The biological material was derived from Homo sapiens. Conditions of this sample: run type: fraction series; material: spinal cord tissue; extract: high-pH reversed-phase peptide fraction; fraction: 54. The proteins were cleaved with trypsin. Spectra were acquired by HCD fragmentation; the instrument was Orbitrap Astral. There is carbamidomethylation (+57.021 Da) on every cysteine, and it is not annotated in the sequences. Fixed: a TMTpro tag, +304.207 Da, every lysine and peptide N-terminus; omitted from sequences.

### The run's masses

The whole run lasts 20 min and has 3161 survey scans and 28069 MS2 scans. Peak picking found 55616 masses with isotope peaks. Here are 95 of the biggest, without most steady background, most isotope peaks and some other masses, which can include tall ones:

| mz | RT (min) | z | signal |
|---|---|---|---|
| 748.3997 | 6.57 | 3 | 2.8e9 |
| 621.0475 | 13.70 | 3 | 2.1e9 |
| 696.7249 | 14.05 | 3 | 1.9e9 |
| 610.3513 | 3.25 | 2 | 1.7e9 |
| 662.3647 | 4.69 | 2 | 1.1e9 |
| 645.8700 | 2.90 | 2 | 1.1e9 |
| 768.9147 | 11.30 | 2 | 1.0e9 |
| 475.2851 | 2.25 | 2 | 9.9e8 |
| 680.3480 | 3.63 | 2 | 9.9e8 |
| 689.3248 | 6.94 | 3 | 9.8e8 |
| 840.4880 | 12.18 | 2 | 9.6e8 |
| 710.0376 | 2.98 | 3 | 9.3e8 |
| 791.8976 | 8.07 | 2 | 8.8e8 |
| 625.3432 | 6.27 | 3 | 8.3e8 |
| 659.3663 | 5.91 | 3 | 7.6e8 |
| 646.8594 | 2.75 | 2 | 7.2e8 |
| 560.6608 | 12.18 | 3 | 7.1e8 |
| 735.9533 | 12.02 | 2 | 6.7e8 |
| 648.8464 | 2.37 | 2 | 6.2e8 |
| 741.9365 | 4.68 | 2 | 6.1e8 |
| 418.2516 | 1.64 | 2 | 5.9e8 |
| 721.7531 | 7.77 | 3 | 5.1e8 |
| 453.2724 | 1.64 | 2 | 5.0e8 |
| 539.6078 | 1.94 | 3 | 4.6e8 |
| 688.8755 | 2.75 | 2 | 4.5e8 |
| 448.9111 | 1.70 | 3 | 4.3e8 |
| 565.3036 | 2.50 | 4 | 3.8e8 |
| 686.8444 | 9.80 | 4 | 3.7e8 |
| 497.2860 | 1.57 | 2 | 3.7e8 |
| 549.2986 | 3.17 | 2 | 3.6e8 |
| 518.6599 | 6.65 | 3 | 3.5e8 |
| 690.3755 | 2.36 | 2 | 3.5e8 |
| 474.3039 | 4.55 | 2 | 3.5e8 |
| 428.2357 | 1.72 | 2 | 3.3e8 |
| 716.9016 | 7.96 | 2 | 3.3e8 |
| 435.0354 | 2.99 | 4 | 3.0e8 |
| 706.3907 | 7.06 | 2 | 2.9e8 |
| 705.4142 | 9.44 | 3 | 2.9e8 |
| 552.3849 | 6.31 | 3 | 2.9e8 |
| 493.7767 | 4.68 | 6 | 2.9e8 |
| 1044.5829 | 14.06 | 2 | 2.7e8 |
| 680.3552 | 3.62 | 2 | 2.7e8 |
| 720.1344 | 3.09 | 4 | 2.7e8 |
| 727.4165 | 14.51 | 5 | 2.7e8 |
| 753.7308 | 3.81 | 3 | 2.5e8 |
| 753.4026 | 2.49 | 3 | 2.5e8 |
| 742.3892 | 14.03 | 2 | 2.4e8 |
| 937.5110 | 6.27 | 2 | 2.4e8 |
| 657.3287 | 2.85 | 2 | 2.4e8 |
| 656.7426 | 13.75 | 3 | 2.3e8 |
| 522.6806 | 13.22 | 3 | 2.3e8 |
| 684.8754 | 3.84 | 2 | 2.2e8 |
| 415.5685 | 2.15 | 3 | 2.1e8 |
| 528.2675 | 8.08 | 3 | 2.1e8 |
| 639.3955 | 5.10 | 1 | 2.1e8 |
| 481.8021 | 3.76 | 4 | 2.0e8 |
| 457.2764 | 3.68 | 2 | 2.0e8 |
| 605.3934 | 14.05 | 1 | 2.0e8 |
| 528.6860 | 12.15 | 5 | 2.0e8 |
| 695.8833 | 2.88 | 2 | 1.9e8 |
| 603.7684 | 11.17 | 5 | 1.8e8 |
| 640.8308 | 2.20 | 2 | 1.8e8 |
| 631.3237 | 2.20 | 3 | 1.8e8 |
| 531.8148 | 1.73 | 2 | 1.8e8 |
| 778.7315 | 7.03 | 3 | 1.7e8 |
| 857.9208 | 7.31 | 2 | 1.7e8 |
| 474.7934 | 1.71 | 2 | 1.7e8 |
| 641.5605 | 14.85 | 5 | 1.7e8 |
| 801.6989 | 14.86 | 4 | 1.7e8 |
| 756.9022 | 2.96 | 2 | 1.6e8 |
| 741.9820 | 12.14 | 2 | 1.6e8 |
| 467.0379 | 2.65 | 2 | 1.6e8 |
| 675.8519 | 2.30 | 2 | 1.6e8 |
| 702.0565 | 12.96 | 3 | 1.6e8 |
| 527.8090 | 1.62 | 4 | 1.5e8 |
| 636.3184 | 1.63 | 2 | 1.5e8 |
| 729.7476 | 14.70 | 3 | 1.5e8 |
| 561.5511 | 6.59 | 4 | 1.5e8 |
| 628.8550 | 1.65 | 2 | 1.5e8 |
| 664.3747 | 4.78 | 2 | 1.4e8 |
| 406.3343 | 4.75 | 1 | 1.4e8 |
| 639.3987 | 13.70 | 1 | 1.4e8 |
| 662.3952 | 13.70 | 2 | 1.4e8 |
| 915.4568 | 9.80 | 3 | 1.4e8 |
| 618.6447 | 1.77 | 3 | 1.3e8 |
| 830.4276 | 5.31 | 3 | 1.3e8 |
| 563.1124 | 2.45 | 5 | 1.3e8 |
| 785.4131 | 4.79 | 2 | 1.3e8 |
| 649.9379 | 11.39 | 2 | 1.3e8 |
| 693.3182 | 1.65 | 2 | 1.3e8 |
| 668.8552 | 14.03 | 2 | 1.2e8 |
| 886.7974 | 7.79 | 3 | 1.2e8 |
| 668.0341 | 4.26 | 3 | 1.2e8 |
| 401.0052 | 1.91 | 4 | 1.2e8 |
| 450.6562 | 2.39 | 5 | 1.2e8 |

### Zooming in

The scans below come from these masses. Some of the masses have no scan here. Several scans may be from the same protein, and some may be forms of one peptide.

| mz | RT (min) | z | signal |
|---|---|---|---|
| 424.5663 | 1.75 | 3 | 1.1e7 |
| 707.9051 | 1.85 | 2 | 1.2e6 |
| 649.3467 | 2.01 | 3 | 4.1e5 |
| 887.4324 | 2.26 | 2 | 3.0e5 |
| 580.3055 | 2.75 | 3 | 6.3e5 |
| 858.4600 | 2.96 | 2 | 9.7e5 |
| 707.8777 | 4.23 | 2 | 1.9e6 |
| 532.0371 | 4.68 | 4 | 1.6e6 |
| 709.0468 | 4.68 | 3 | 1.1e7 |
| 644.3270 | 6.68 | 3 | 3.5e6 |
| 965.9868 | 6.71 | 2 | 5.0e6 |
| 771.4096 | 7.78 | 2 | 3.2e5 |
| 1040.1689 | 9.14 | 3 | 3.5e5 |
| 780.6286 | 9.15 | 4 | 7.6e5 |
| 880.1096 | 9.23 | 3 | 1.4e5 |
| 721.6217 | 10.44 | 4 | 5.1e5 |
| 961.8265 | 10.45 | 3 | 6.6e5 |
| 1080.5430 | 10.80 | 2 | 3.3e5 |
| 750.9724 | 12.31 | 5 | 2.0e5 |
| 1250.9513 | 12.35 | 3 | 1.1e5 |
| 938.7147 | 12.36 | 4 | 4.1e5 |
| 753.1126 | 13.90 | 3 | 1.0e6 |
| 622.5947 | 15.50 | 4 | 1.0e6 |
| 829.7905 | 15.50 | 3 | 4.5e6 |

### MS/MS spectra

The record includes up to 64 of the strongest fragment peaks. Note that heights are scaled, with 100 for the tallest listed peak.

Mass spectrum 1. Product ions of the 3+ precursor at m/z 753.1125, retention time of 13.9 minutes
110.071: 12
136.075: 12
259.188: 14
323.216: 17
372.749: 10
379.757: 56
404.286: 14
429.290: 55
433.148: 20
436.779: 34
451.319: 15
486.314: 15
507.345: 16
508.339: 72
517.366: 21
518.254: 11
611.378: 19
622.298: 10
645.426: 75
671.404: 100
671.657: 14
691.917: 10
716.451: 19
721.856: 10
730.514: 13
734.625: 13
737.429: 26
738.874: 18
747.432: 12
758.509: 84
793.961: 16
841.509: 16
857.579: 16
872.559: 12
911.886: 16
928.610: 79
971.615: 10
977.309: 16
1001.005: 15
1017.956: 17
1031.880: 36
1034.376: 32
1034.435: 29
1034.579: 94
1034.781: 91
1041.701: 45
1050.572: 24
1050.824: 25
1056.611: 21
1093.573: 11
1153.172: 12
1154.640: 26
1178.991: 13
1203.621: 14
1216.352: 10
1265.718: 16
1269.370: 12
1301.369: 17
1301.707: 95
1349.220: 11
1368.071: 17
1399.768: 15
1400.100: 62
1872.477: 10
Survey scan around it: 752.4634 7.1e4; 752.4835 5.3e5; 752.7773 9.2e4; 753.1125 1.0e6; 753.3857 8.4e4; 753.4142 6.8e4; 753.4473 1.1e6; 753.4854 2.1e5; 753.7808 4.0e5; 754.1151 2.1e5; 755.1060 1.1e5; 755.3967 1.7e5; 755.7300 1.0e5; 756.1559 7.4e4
Leading candidate: VLQIVAICTNGLYGK
Reliability: 99%
Ions assigned: {"y(3)": 671.404, "b(4)": 758.509, "b(6)": 928.610, "b(3)": 645.426, "y(2)": 508.339, "b(7)": 1041.701, "b(2)": 517.366, "y(7)": 1056.611, "int(CTNG)": 433.148, "b(5)": 857.579, "y(5)": 841.509, "y(1)": 451.319, "b(1)": 404.286, "a(4)": 730.514, "imm(Y)": 136.075, "precursor-NH3+++": 747.432}

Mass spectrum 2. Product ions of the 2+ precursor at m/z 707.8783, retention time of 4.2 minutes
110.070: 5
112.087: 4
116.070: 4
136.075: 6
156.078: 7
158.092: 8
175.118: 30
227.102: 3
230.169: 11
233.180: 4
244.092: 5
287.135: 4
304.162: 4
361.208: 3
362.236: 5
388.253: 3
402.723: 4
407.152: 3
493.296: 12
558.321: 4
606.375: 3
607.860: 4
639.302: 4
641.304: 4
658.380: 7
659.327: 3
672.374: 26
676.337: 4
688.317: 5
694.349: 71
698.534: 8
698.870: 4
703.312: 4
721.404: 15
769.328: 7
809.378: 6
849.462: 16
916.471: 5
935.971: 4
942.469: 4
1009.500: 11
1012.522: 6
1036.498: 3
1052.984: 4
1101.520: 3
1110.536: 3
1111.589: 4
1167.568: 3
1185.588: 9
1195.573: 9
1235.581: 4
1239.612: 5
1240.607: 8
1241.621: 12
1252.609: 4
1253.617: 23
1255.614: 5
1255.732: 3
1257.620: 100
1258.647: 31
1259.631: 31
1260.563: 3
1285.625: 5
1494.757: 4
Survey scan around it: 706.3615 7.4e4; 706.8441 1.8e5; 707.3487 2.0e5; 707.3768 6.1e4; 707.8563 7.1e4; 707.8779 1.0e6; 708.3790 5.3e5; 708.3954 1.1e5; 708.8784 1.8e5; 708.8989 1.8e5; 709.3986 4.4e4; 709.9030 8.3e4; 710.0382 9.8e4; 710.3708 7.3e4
Leading candidate: TSLDQYVER
Reliability: 99%
Ions assigned: {"y(5)": 694.349, "y(1)": 175.118, "b(5)": 849.462, "b(4)": 721.404, "b(2)": 493.296, "y(8)": 1009.500, "y(1)-NH3": 158.092, "y(6)": 809.378, "b(6)": 1012.522, "imm(Y)": 136.075, "y(2)": 304.162, "b(7)": 1111.589, "y(2)-NH3": 287.135, "imm(R-NH3)": 112.087, "precursor-H2O++": 698.870, "y(5)-H2O": 676.337, "int(DQY)": 407.152, "b(3)": 606.375}

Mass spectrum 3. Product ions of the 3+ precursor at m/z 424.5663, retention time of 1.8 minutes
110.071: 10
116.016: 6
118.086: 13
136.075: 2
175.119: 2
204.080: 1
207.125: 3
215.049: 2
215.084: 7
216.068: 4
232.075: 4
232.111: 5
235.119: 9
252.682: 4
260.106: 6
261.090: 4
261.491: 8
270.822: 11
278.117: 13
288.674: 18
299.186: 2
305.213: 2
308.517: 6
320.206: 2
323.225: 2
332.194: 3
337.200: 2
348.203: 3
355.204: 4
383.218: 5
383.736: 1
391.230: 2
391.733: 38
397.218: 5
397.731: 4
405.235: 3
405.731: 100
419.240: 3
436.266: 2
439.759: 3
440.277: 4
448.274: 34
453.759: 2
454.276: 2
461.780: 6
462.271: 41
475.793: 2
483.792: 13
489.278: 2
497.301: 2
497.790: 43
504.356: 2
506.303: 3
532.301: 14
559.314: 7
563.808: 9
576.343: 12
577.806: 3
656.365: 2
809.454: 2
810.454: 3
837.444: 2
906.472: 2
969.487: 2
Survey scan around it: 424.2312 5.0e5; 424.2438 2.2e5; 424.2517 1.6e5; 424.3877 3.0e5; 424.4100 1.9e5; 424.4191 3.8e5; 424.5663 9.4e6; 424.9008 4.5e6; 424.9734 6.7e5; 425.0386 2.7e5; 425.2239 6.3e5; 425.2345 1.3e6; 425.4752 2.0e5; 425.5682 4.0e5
Leading candidate: RDPHLACV
Reliability: 99%
Ions assigned: {"b(4)++": 405.731, "b(6)++": 497.790, "b(5)++": 462.271, "b(2)++": 288.674, "y(2)": 278.117, "y(1)": 118.086, "b(2)": 576.343, "imm(H)": 110.071, "int(PH)": 235.119, "b(2)-NH3": 559.314, "y(2)-H2O": 260.106, "b(4)-NH3++": 397.218, "int(AC)": 232.075, "int(PH-CO)": 207.125, "int(PHL)": 348.203, "b(4)": 810.454, "b(7)++": 577.806, "int(PHLA)": 419.240, "b(3)-NH3": 656.365, "b(6)-NH3++": 489.278, "b(5)-NH3++": 453.759, "b(3)++": 337.200, "intact tag": 305.213, "int(AC-CO)": 204.080}

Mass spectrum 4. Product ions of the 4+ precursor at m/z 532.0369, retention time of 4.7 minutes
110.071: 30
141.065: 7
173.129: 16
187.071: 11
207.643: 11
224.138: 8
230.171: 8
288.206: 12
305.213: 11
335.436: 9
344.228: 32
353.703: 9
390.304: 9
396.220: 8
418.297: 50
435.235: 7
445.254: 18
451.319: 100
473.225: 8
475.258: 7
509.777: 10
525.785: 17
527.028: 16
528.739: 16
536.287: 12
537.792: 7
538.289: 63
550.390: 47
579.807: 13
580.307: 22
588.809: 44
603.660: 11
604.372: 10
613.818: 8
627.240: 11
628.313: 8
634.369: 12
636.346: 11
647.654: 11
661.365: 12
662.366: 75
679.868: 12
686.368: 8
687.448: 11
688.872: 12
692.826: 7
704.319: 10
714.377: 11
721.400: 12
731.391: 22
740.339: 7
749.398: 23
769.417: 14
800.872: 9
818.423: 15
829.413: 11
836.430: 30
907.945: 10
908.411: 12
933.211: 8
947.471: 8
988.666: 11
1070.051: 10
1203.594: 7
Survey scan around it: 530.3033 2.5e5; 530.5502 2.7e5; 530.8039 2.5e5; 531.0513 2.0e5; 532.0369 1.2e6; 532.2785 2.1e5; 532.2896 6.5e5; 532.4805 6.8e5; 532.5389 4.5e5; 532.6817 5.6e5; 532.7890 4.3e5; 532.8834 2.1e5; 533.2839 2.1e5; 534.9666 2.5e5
Leading candidate: IDESSLTGESDHVK
Reliability: 99%
Ions assigned: {"y(1)": 451.319, "b(3)": 662.366, "y(7)++": 538.289, "b(1)": 418.297, "y(2)": 550.390, "y(8)++": 588.809, "y(3)++": 344.228, "imm(H)": 110.071, "b(5)": 836.430, "b(4)": 749.398, "y(8)-NH3++": 580.307, "b(4)-H2O": 731.391, "y(5)++": 445.254, "b(5)-H2O": 818.423, "y(8)-H2O++": 579.807, "y(10)-H2O++": 679.868, "y(10)++": 688.872, "a(3)": 634.369, "a(4)": 721.400, "y(9)-H2O++": 636.346, "int(GE)": 187.071, "intact tag": 305.213, "y(3)": 687.448, "y(6)++": 509.777, "a(1)": 390.304}

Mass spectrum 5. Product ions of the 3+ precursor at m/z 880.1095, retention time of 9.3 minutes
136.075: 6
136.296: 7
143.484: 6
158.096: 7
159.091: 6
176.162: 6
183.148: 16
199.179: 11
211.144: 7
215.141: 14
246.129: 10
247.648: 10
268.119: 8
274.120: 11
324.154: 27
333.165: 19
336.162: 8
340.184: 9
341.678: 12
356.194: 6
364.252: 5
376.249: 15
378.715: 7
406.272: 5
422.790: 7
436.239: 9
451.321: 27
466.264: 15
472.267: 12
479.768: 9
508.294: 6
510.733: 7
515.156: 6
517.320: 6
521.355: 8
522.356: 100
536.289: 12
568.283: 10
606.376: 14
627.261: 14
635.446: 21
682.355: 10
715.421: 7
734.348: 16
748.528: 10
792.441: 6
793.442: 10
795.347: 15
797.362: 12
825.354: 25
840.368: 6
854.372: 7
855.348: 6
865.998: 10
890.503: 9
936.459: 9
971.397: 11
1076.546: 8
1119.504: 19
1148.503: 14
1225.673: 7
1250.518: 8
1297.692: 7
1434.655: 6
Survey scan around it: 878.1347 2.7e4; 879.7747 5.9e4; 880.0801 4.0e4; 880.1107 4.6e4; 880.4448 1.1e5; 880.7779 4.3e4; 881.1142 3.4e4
Leading candidate: ACECPPELCEQDPLIAK
Reliability: 99%
Ions assigned: {"y(2)": 522.356, "y(1)": 451.321, "int(PPE)": 324.154, "b(4)": 825.354, "y(3)": 635.446, "b(1)": 376.249, "b(7)": 1148.503, "a(4)": 797.362, "b(2)": 536.289, "y(4)": 748.528, "int(PEL)": 340.184, "a(2)": 508.294}

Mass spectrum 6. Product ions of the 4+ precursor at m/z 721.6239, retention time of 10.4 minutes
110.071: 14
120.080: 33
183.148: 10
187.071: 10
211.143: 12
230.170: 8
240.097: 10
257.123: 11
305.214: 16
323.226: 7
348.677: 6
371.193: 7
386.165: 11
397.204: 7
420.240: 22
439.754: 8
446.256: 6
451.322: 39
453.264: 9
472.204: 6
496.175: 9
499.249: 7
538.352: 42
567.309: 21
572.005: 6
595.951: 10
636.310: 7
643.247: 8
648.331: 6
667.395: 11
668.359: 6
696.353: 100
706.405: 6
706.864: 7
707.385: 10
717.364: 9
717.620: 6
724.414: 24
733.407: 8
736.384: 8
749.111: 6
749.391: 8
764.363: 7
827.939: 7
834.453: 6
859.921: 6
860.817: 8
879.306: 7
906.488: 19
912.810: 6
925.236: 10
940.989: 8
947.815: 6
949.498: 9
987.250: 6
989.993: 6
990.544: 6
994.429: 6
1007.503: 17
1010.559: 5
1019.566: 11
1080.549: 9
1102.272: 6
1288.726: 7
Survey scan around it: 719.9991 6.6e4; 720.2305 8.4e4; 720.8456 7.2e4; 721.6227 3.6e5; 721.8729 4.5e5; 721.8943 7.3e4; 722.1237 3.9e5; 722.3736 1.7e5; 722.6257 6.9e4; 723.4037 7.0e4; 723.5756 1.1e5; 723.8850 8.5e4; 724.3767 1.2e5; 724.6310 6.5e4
Leading candidate: DFEPILEQQIHQDDFGESK
Reliability: 99%
Ions assigned: {"b(3)": 696.353, "y(2)": 538.352, "y(1)": 451.322, "imm(F)": 120.080, "y(4)": 724.414, "b(1)": 420.240, "b(2)": 567.309, "b(5)": 906.488, "intact tag": 305.214, "imm(H)": 110.071, "int(PI)": 211.143, "y(3)": 667.395, "int(EQQ)": 386.165, "b(6)": 1019.566, "int(QQ)": 257.123, "int(GE)": 187.071, "int(PI-CO)": 183.148, "y(4)-NH3": 707.385, "int(HQDD)": 496.175, "precursor-NH3++++": 717.364, "int(LEQQ)": 499.249, "b(11)++": 827.939, "int(LEQ)": 371.193, "y(4)-H2O": 706.405, "precursor-NH3++++ isotope": 717.620, "y(12)-NH3++": 859.921, "a(3)": 668.359}

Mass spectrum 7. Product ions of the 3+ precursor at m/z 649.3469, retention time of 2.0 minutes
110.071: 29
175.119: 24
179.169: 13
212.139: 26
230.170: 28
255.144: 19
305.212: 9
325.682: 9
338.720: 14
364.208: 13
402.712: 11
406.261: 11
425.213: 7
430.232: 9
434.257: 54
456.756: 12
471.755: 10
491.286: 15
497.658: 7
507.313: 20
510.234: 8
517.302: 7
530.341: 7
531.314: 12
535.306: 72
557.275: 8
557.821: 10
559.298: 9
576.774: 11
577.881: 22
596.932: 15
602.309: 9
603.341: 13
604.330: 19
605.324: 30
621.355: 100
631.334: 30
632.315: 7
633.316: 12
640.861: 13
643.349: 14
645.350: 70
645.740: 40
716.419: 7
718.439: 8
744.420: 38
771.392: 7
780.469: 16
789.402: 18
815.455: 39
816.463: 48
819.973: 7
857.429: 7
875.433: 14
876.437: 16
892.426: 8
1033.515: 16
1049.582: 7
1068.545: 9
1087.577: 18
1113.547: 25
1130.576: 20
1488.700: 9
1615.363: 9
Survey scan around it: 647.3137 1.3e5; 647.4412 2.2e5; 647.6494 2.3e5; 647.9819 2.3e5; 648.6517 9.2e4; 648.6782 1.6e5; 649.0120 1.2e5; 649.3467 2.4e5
Leading candidate: PENVAPRSGATAGAAGGR isolated at M+3
Reliability: 80%
Ions assigned: {"b(3)": 645.350, "b(5) isotope": 816.463, "b(5)": 815.455, "b(4)": 744.420, "y(1)": 175.119, "y(11) isotope": 876.437, "y(11)": 875.433, "b(2)": 531.314, "intact tag": 305.212, "y(7)": 559.298, "y(11)-H2O": 857.429, "y(17)++": 771.392}

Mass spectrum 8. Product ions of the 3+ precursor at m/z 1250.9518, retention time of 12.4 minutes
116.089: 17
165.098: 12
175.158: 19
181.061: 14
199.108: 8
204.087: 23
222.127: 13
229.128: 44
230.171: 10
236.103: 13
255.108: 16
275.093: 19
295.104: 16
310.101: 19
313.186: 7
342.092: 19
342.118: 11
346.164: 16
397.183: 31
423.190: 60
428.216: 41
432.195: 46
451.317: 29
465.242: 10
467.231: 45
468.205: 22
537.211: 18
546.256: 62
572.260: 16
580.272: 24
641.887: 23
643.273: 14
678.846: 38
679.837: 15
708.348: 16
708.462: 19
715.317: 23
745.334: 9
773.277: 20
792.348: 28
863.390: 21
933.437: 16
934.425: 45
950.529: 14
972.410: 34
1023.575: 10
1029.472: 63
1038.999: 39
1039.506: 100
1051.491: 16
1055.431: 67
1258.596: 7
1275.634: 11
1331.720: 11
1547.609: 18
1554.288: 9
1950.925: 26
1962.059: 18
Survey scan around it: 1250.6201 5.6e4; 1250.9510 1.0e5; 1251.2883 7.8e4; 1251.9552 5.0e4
Leading candidate: CDPDAARAIVDALPPPCESACTVPTDVDK isolated at M+2
Reliability: 70%
Ions assigned: {"y(16)++ isotope": 1039.506, "b(6)": 934.425, "y(16)++": 1038.999, "b(10)-NH3++": 678.846, "y(1)": 451.317, "b(4)": 792.348, "b(2)": 580.272, "b(5)": 863.390, "y(14)-NH3++": 933.437, "b(1)": 465.242}

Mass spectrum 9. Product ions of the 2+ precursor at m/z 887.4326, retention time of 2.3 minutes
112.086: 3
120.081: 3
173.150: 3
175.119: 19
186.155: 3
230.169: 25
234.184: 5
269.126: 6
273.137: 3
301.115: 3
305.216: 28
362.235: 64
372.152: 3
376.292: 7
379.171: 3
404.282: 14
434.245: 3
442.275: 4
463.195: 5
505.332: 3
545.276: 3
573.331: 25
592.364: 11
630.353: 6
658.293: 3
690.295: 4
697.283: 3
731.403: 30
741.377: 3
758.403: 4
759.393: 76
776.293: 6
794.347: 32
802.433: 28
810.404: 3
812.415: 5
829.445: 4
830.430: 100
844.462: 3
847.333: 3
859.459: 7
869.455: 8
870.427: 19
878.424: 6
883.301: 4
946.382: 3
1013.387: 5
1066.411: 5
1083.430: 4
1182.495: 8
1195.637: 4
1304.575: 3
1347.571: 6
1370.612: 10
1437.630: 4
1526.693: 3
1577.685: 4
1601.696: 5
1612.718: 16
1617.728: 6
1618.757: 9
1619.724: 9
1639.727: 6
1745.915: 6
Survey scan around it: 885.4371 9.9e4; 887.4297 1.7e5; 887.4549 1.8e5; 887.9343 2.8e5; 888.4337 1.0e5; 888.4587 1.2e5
Leading candidate: VTSVSSDSQTGMDR
Reliability: 90%
Ions assigned: {"y(7)": 794.347, "intact tag": 305.216, "y(1)": 175.119, "b(1)": 404.282, "b(3)": 592.364, "y(11)": 1182.495, "a(1)": 376.292, "precursor-H2O++": 878.424, "y(10)-NH3": 1066.411, "y(10)": 1083.430, "y(6)-NH3": 690.295, "b(2)": 505.332, "imm(R-NH3)": 112.086}

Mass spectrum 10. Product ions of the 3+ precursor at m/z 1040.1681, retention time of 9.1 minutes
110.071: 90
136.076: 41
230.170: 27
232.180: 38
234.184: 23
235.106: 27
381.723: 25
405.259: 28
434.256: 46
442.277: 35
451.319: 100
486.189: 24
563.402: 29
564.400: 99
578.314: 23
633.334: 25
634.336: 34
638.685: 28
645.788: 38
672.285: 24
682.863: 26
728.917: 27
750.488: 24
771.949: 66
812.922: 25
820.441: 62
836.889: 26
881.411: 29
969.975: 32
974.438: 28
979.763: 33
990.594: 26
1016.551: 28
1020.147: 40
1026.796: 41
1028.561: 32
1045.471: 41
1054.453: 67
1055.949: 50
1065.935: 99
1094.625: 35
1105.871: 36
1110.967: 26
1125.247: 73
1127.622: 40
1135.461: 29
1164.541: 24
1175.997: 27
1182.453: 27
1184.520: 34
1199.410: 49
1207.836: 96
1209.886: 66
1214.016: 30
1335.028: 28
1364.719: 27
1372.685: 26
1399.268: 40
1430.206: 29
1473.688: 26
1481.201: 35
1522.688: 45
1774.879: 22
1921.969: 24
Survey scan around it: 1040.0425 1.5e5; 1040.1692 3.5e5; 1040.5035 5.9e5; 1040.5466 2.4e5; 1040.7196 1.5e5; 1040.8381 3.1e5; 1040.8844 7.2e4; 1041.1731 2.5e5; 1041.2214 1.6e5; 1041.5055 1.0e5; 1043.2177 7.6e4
Leading candidate: EAEGAGEESSGVDTMTHN(deam)NFWLK
Reliability: 75%
Next best: EAEGAGEESSGVDTMTHNN(deam)FWLK 10%
These differ only in where the modification sits.
Ions assigned (best match): {"y(1)": 451.319, "y(2)": 564.400, "imm(H)": 110.071, "b(18)++": 1054.453, "b(1)": 434.256, "b(13)": 1522.688, "b(18)-H2O++": 1045.471, "b(3)": 634.336, "b(20)-H2O++": 1175.997, "y(8)": 1364.719, "y(8)++": 682.863, "y(3)": 750.488, "b(9)": 1164.541}

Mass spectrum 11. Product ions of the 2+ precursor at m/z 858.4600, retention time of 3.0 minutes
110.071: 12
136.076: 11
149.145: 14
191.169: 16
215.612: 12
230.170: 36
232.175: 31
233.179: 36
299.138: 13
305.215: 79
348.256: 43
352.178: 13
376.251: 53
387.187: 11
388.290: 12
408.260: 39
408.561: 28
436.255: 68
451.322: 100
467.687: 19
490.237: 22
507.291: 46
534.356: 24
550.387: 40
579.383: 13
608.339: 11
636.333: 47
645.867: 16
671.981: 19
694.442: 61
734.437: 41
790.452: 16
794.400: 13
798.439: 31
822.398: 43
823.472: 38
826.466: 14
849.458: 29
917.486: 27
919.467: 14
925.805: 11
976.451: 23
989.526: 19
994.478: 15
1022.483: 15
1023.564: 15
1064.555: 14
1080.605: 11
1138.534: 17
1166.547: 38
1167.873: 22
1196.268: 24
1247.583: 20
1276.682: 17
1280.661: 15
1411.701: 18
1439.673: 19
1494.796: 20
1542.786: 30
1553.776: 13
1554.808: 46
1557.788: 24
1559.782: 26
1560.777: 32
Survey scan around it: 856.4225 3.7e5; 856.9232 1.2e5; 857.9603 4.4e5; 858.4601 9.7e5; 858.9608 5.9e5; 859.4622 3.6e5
Leading candidate: MAEGEAEGSVK
Reliability: 99%
Ions assigned: {"y(1)": 451.322, "intact tag": 305.215, "b(1)": 436.255, "y(4)": 694.442, "b(3)": 636.333, "b(2)": 507.291, "b(5)": 822.398, "y(2)": 550.387, "a(1)": 408.260, "precursor-H2O++": 849.458, "b(10)-H2O": 1247.583, "b(7)": 1022.483, "a(7)": 994.478, "y(10)": 1280.661, "y(7)": 1023.564, "a(5)": 794.400, "a(3)": 608.339}

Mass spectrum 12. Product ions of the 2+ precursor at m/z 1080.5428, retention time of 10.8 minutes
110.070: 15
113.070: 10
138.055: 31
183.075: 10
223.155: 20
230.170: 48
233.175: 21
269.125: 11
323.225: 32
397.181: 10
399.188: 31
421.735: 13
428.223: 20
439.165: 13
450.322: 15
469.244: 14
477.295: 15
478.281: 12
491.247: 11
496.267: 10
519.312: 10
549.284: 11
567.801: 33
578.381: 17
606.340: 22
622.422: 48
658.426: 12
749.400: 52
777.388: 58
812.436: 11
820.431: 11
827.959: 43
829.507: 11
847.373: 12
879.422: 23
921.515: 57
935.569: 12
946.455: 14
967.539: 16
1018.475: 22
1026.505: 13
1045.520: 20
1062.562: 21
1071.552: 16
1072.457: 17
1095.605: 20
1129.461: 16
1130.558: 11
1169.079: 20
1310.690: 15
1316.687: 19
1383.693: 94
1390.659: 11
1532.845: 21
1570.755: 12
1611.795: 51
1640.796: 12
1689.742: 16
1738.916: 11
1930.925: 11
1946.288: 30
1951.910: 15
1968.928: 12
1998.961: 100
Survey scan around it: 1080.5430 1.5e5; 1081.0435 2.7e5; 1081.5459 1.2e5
Leading candidate: EDEVSPYDYVLQVSGR
Reliability: 60%
Ions assigned: {"y(12)": 1383.693, "b(4)": 777.388, "y(8)": 921.515, "a(4)": 749.400, "y(14)": 1611.795, "precursor-H2O++": 1071.552, "b(15)-NH3": 1968.928, "int(DYVL)": 491.247, "b(2)": 549.284}

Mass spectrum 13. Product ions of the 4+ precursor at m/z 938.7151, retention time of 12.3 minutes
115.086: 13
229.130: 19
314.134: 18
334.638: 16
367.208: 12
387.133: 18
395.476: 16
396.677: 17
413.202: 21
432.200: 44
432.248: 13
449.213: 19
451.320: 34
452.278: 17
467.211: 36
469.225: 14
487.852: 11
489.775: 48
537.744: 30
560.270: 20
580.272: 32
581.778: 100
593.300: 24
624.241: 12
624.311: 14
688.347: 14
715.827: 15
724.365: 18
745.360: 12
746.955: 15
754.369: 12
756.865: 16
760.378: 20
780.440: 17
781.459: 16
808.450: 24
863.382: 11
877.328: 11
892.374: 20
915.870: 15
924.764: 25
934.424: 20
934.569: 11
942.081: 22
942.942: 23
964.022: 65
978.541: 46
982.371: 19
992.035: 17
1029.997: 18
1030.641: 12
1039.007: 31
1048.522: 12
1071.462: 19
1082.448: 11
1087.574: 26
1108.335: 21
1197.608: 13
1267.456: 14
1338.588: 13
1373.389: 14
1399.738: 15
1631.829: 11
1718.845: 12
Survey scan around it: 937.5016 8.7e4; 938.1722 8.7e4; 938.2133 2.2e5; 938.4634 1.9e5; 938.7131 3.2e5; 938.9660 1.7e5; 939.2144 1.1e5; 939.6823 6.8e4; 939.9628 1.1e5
Leading candidate: CDPDAARAIVDALPPPCESACTVPTDVDK isolated at M+3
Reliability: 80%
Ions assigned: {"y(6)++": 489.775, "y(6)": 978.541, "y(1)": 451.320, "b(2)": 580.272, "y(16)++": 1039.007, "int(VPTD)": 413.202, "b(6)": 934.424, "y(16)-H2O++": 1029.997, "int(PCE)": 387.133, "int(PTD)": 314.134, "y(4)": 780.440, "y(5)-H2O++": 432.248, "b(5)": 863.382}

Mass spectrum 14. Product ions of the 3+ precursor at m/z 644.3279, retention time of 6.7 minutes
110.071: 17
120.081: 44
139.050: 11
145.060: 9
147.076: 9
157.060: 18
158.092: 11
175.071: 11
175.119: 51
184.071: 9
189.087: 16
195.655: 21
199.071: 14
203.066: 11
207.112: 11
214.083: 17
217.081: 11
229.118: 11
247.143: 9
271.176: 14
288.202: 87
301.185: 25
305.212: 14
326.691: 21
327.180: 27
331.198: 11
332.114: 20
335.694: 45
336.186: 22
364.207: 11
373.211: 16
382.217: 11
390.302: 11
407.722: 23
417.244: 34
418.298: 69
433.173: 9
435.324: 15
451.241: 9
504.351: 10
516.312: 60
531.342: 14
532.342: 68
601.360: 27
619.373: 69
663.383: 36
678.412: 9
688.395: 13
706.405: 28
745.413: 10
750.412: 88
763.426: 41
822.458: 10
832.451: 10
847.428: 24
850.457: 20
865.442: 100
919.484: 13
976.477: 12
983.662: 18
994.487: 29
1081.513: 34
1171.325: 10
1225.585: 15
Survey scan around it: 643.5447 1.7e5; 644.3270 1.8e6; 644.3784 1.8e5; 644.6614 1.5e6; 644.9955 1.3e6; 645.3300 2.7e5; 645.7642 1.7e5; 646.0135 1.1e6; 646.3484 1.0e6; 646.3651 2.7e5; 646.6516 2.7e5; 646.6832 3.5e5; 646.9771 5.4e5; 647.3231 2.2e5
Leading candidate: LNSSGSSEDSFVEIR
Reliability: 99%
Ions assigned: {"y(7)": 865.442, "y(6)": 750.412, "y(2)": 288.202, "b(1)": 418.298, "b(3)": 619.373, "b(2)": 532.342, "y(4)": 516.312, "y(1)": 175.119, "imm(F)": 120.081, "b(5)": 763.426, "y(5)": 663.383, "y(3)": 417.244, "y(9)": 1081.513, "y(8)": 994.487, "b(4)": 706.405, "b(3)-H2O": 601.360, "y(7)-H2O": 847.428, "b(6)": 850.457, "int(SS-H2O)": 157.060, "int(SE-CO)": 189.087, "y(2)-NH3": 271.176, "intact tag": 305.212, "int(SE-H2O)": 199.071, "b(4)-H2O": 688.395, "b(7)-H2O": 919.484, "y(8)-H2O": 976.477, "int(SE)": 217.081, "a(1)": 390.302, "int(DS)": 203.066, "int(VE)": 229.118, "int(SS)": 175.071, "y(1)-NH3": 158.092, "b(6)-H2O": 832.451, "a(6)": 822.458, "a(2)": 504.351, "b(5)-H2O": 745.413, "int(FV)": 247.143, "a(4)": 678.412, "int(SG)": 145.060, "int(SS-CO)": 147.076}

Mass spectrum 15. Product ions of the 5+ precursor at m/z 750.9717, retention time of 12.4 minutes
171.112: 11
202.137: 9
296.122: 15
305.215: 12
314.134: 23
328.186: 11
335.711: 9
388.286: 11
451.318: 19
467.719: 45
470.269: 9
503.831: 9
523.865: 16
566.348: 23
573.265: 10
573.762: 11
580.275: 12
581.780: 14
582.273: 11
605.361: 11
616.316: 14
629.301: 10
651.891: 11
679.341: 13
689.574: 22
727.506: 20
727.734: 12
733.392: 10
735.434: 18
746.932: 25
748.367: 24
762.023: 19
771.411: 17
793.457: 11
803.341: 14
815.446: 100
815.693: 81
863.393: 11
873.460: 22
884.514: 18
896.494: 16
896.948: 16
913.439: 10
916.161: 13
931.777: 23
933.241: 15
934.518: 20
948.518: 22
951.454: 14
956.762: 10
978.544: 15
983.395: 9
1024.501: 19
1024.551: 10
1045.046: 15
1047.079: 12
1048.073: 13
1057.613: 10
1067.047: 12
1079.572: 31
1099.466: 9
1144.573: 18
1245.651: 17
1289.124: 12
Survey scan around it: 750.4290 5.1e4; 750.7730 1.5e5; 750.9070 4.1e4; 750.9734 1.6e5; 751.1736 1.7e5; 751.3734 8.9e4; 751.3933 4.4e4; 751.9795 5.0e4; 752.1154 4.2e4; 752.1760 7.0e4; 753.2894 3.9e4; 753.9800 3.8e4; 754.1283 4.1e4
Leading candidate: CDPDAARAIVDALPPPCESACTVPTDVDK isolated at M+2
Reliability: 60%
Ions assigned: {"y(2)": 566.348, "y(1)": 451.318, "y(6)": 978.544, "b(2)": 580.275, "intact tag": 305.215, "b(5)": 863.393}

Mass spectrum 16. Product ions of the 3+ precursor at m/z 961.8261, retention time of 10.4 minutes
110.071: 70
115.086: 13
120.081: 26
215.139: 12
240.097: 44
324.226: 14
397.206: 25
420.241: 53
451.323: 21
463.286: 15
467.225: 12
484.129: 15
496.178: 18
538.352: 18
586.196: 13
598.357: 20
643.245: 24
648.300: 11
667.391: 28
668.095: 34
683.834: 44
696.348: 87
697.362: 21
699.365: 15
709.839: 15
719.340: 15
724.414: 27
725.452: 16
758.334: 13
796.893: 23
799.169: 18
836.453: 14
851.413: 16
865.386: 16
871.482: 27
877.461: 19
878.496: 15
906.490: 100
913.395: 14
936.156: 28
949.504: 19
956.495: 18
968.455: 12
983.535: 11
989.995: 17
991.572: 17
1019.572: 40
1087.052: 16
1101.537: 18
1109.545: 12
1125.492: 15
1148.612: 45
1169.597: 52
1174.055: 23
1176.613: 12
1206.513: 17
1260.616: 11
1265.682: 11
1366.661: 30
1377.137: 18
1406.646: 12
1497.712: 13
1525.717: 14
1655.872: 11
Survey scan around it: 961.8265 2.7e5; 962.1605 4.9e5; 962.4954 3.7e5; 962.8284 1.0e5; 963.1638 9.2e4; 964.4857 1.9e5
Same neutral mass as scan 6, in a different charge state and at about the same time. Recurring here: scan 6's b(1), b(3), b(5), b(6), y(1), y(2), y(3) and y(4).
Leading candidate: DFEPILEQQIHQDDFGESK
Reliability: 99%
Ions assigned: {"b(5)": 906.490, "b(3)": 696.348, "imm(H)": 110.071, "b(1)": 420.241, "b(7)": 1148.612, "y(9)++": 683.834, "b(6)": 1019.572, "y(9)": 1366.661, "y(3)": 667.391, "y(4)": 724.414, "y(5)": 871.482, "imm(F)": 120.081, "y(1)": 451.323, "y(2)": 538.352, "y(7)": 1101.537, "int(HQDD)": 496.178, "a(6)": 991.572, "a(5)": 878.496, "int(PIL)": 324.226}

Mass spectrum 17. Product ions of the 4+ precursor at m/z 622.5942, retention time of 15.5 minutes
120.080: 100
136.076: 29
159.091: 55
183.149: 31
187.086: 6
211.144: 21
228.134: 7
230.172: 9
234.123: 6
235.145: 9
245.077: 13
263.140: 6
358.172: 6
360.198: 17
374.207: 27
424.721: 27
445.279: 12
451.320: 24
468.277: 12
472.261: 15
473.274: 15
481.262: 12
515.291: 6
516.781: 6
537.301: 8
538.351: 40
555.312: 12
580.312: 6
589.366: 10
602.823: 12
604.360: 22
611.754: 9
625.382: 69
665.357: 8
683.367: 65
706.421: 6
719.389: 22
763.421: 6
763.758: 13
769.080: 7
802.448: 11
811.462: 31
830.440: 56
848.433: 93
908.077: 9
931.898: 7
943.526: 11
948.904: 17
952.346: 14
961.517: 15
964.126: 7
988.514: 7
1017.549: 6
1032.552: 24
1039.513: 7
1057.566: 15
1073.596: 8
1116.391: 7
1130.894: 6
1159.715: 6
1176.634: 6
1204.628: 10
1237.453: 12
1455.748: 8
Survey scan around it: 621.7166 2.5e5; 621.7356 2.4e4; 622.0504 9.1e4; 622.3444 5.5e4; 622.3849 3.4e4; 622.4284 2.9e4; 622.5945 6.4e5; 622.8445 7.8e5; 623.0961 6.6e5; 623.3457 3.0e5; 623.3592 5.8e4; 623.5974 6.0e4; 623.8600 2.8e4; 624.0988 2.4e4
Leading candidate: YSQFINFPIYVWSSK
Reliability: 99%
Ions assigned: {"imm(F)": 120.080, "y(3)": 625.382, "b(3)": 683.367, "b(4)": 830.440, "imm(W)": 159.091, "y(2)": 538.351, "int(PI-CO)": 183.149, "y(4)": 811.462, "imm(Y)": 136.076, "int(PIY)": 374.207, "y(1)": 451.320, "int(PI)": 211.144, "b(6)": 1057.566, "int(PIYV)": 473.274, "b(1)": 468.277, "b(2)": 555.312, "b(5)": 943.526, "b(7)": 1204.628, "int(YV-CO)": 235.145, "b(3)-H2O": 665.357, "y(6)++": 537.301, "y(6)": 1073.596, "int(IN)": 228.134, "int(YV)": 263.140, "a(7)": 1176.634}

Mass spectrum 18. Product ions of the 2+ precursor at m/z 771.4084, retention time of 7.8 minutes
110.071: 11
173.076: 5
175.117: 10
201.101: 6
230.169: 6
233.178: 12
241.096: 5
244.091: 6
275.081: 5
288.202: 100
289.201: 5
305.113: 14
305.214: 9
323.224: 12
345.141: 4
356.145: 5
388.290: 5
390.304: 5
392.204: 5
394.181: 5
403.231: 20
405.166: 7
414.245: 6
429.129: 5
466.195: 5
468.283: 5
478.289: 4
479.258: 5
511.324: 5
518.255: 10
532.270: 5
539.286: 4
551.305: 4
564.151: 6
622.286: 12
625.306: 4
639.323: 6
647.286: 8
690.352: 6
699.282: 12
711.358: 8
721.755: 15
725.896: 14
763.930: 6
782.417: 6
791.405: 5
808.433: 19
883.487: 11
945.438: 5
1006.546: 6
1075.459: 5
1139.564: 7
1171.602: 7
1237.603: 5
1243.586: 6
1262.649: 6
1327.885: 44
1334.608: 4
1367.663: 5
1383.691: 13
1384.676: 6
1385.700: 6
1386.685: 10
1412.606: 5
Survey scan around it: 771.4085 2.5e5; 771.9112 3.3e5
Leading candidate: YNELSLDDIR
Reliability: 98%
Ions assigned: {"y(2)": 288.202, "y(3)": 403.231, "y(1)": 175.117, "y(4)": 518.255, "intact tag": 305.214, "b(3)": 711.358, "b(6)-H2O": 1006.546, "b(1)": 468.283, "b(8)-NH3": 1237.603}

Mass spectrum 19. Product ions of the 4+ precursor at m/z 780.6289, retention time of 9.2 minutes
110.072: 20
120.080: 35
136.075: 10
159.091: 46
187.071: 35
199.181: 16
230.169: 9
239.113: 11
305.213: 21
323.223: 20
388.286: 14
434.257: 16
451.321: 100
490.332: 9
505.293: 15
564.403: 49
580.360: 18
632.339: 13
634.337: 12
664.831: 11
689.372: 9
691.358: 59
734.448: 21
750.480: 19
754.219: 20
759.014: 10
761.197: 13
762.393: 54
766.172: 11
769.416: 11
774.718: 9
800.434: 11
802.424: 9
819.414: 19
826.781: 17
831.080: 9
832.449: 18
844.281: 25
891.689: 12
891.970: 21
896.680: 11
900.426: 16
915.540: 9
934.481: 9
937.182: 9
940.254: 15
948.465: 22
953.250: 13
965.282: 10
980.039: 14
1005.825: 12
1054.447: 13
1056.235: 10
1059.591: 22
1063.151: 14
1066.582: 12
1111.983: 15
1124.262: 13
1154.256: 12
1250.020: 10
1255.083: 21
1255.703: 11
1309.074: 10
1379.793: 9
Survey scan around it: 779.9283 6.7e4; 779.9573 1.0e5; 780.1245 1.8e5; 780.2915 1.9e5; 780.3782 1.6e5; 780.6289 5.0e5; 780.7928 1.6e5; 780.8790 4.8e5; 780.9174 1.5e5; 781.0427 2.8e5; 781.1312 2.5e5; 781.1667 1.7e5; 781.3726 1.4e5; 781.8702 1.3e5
Leading candidate: EAEGAGEESSGVDTMTHN(deam)NFWLK isolated at M+1
Reliability: 65%
Next best: EAEGAGEESSGVDTMTHNN(deam)FWLK isolated at M+1 25%
Ions assigned (best match): {"y(1)": 451.321, "b(4)": 691.358, "b(5)": 762.393, "y(2)": 564.403, "imm(W)": 159.091, "int(EG)": 187.071, "imm(F)": 120.080, "b(7)": 948.465, "intact tag": 305.213, "imm(H)": 110.072, "y(3)": 750.480, "b(6)": 819.414, "b(1)": 434.257, "b(2)": 505.293, "y(7)++": 632.339, "b(18)++": 1054.447, "b(3)": 634.337, "int(TH)": 239.113, "y(13)++": 934.481}

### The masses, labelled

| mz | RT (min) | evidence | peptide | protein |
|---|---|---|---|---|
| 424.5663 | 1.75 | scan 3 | RDPHLACV | CLTC (or a close relative) |
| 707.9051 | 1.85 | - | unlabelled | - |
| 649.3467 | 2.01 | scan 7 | PENVAPRSGATAGAAGGR isolated at M+3 (uncertain) | CCT4, if the peptide is right |
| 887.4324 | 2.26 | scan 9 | VTSVSSDSQTGMDR | PTPRZ1 |
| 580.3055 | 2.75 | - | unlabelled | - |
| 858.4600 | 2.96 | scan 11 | MAEGEAEGSVK | OPTN |
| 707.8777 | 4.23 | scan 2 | TSLDQYVER | HSP90B1 |
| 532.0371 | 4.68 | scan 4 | IDESSLTGESDHVK | ATP2B4 (or a close relative) |
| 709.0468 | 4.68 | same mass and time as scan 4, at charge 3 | IDESSLTGESDHVK | ATP2B4 (or a close relative) |
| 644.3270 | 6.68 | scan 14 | LNSSGSSEDSFVEIR | OPTN |
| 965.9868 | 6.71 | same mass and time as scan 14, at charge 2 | LNSSGSSEDSFVEIR | OPTN |
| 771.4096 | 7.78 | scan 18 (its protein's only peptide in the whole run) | YNELSLDDIR | NBEAL1 (rests on one peptide) |
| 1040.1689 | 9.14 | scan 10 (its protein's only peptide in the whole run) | EAEGAGEESSGVDTMTHN(deam)NFWLK (site uncertain) | SNX4 (rests on one peptide) |
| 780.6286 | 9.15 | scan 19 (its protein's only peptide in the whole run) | EAEGAGEESSGVDTMTHN(deam)NFWLK isolated at M+1 (uncertain) | SNX4 (rests on one peptide) |
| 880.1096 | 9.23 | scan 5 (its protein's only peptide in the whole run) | ACECPPELCEQDPLIAK | PLCB2 (rests on one peptide) |
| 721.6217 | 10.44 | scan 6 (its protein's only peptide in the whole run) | DFEPILEQQIHQDDFGESK | ELP1 (rests on one peptide) |
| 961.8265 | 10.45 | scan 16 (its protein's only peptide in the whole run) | DFEPILEQQIHQDDFGESK | ELP1 (rests on one peptide) |
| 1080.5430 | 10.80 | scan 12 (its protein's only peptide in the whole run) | EDEVSPYDYVLQVSGR (uncertain) | PIK3CB, if the peptide is right (rests on one peptide) |
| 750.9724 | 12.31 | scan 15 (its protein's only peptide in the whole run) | CDPDAARAIVDALPPPCESACTVPTDVDK isolated at M+2 (uncertain) | PPA1, if the peptide is right (rests on one peptide) |
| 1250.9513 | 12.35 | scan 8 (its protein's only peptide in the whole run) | CDPDAARAIVDALPPPCESACTVPTDVDK isolated at M+2 (uncertain) | PPA1, if the peptide is right (rests on one peptide) |
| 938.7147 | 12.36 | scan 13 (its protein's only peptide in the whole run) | CDPDAARAIVDALPPPCESACTVPTDVDK isolated at M+3 (uncertain) | PPA1, if the peptide is right (rests on one peptide) |
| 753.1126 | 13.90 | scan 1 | VLQIVAICTNGLYGK | PTPRZ1 |
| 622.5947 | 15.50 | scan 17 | YSQFINFPIYVWSSK | HSP90B1 |
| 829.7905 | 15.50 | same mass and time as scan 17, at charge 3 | YSQFINFPIYVWSSK | HSP90B1 |

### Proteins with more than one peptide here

- Scans 1 and 9: 2 peptides of Receptor-type tyrosine-protein phosphatase zeta (PTPRZ1, P23471). These scans cover residues 385-399 and 1487-1500 of its 2315 residues.
- Scans 2 and 17: 2 peptides of Endoplasmin (HSP90B1, P14625). These scans cover residues 271-285 and 522-530 of its 803 residues.
- Scans 11 and 14: 2 peptides of Optineurin (OPTN, Q96CV9). These scans cover residues 168-193 of its 577 residues.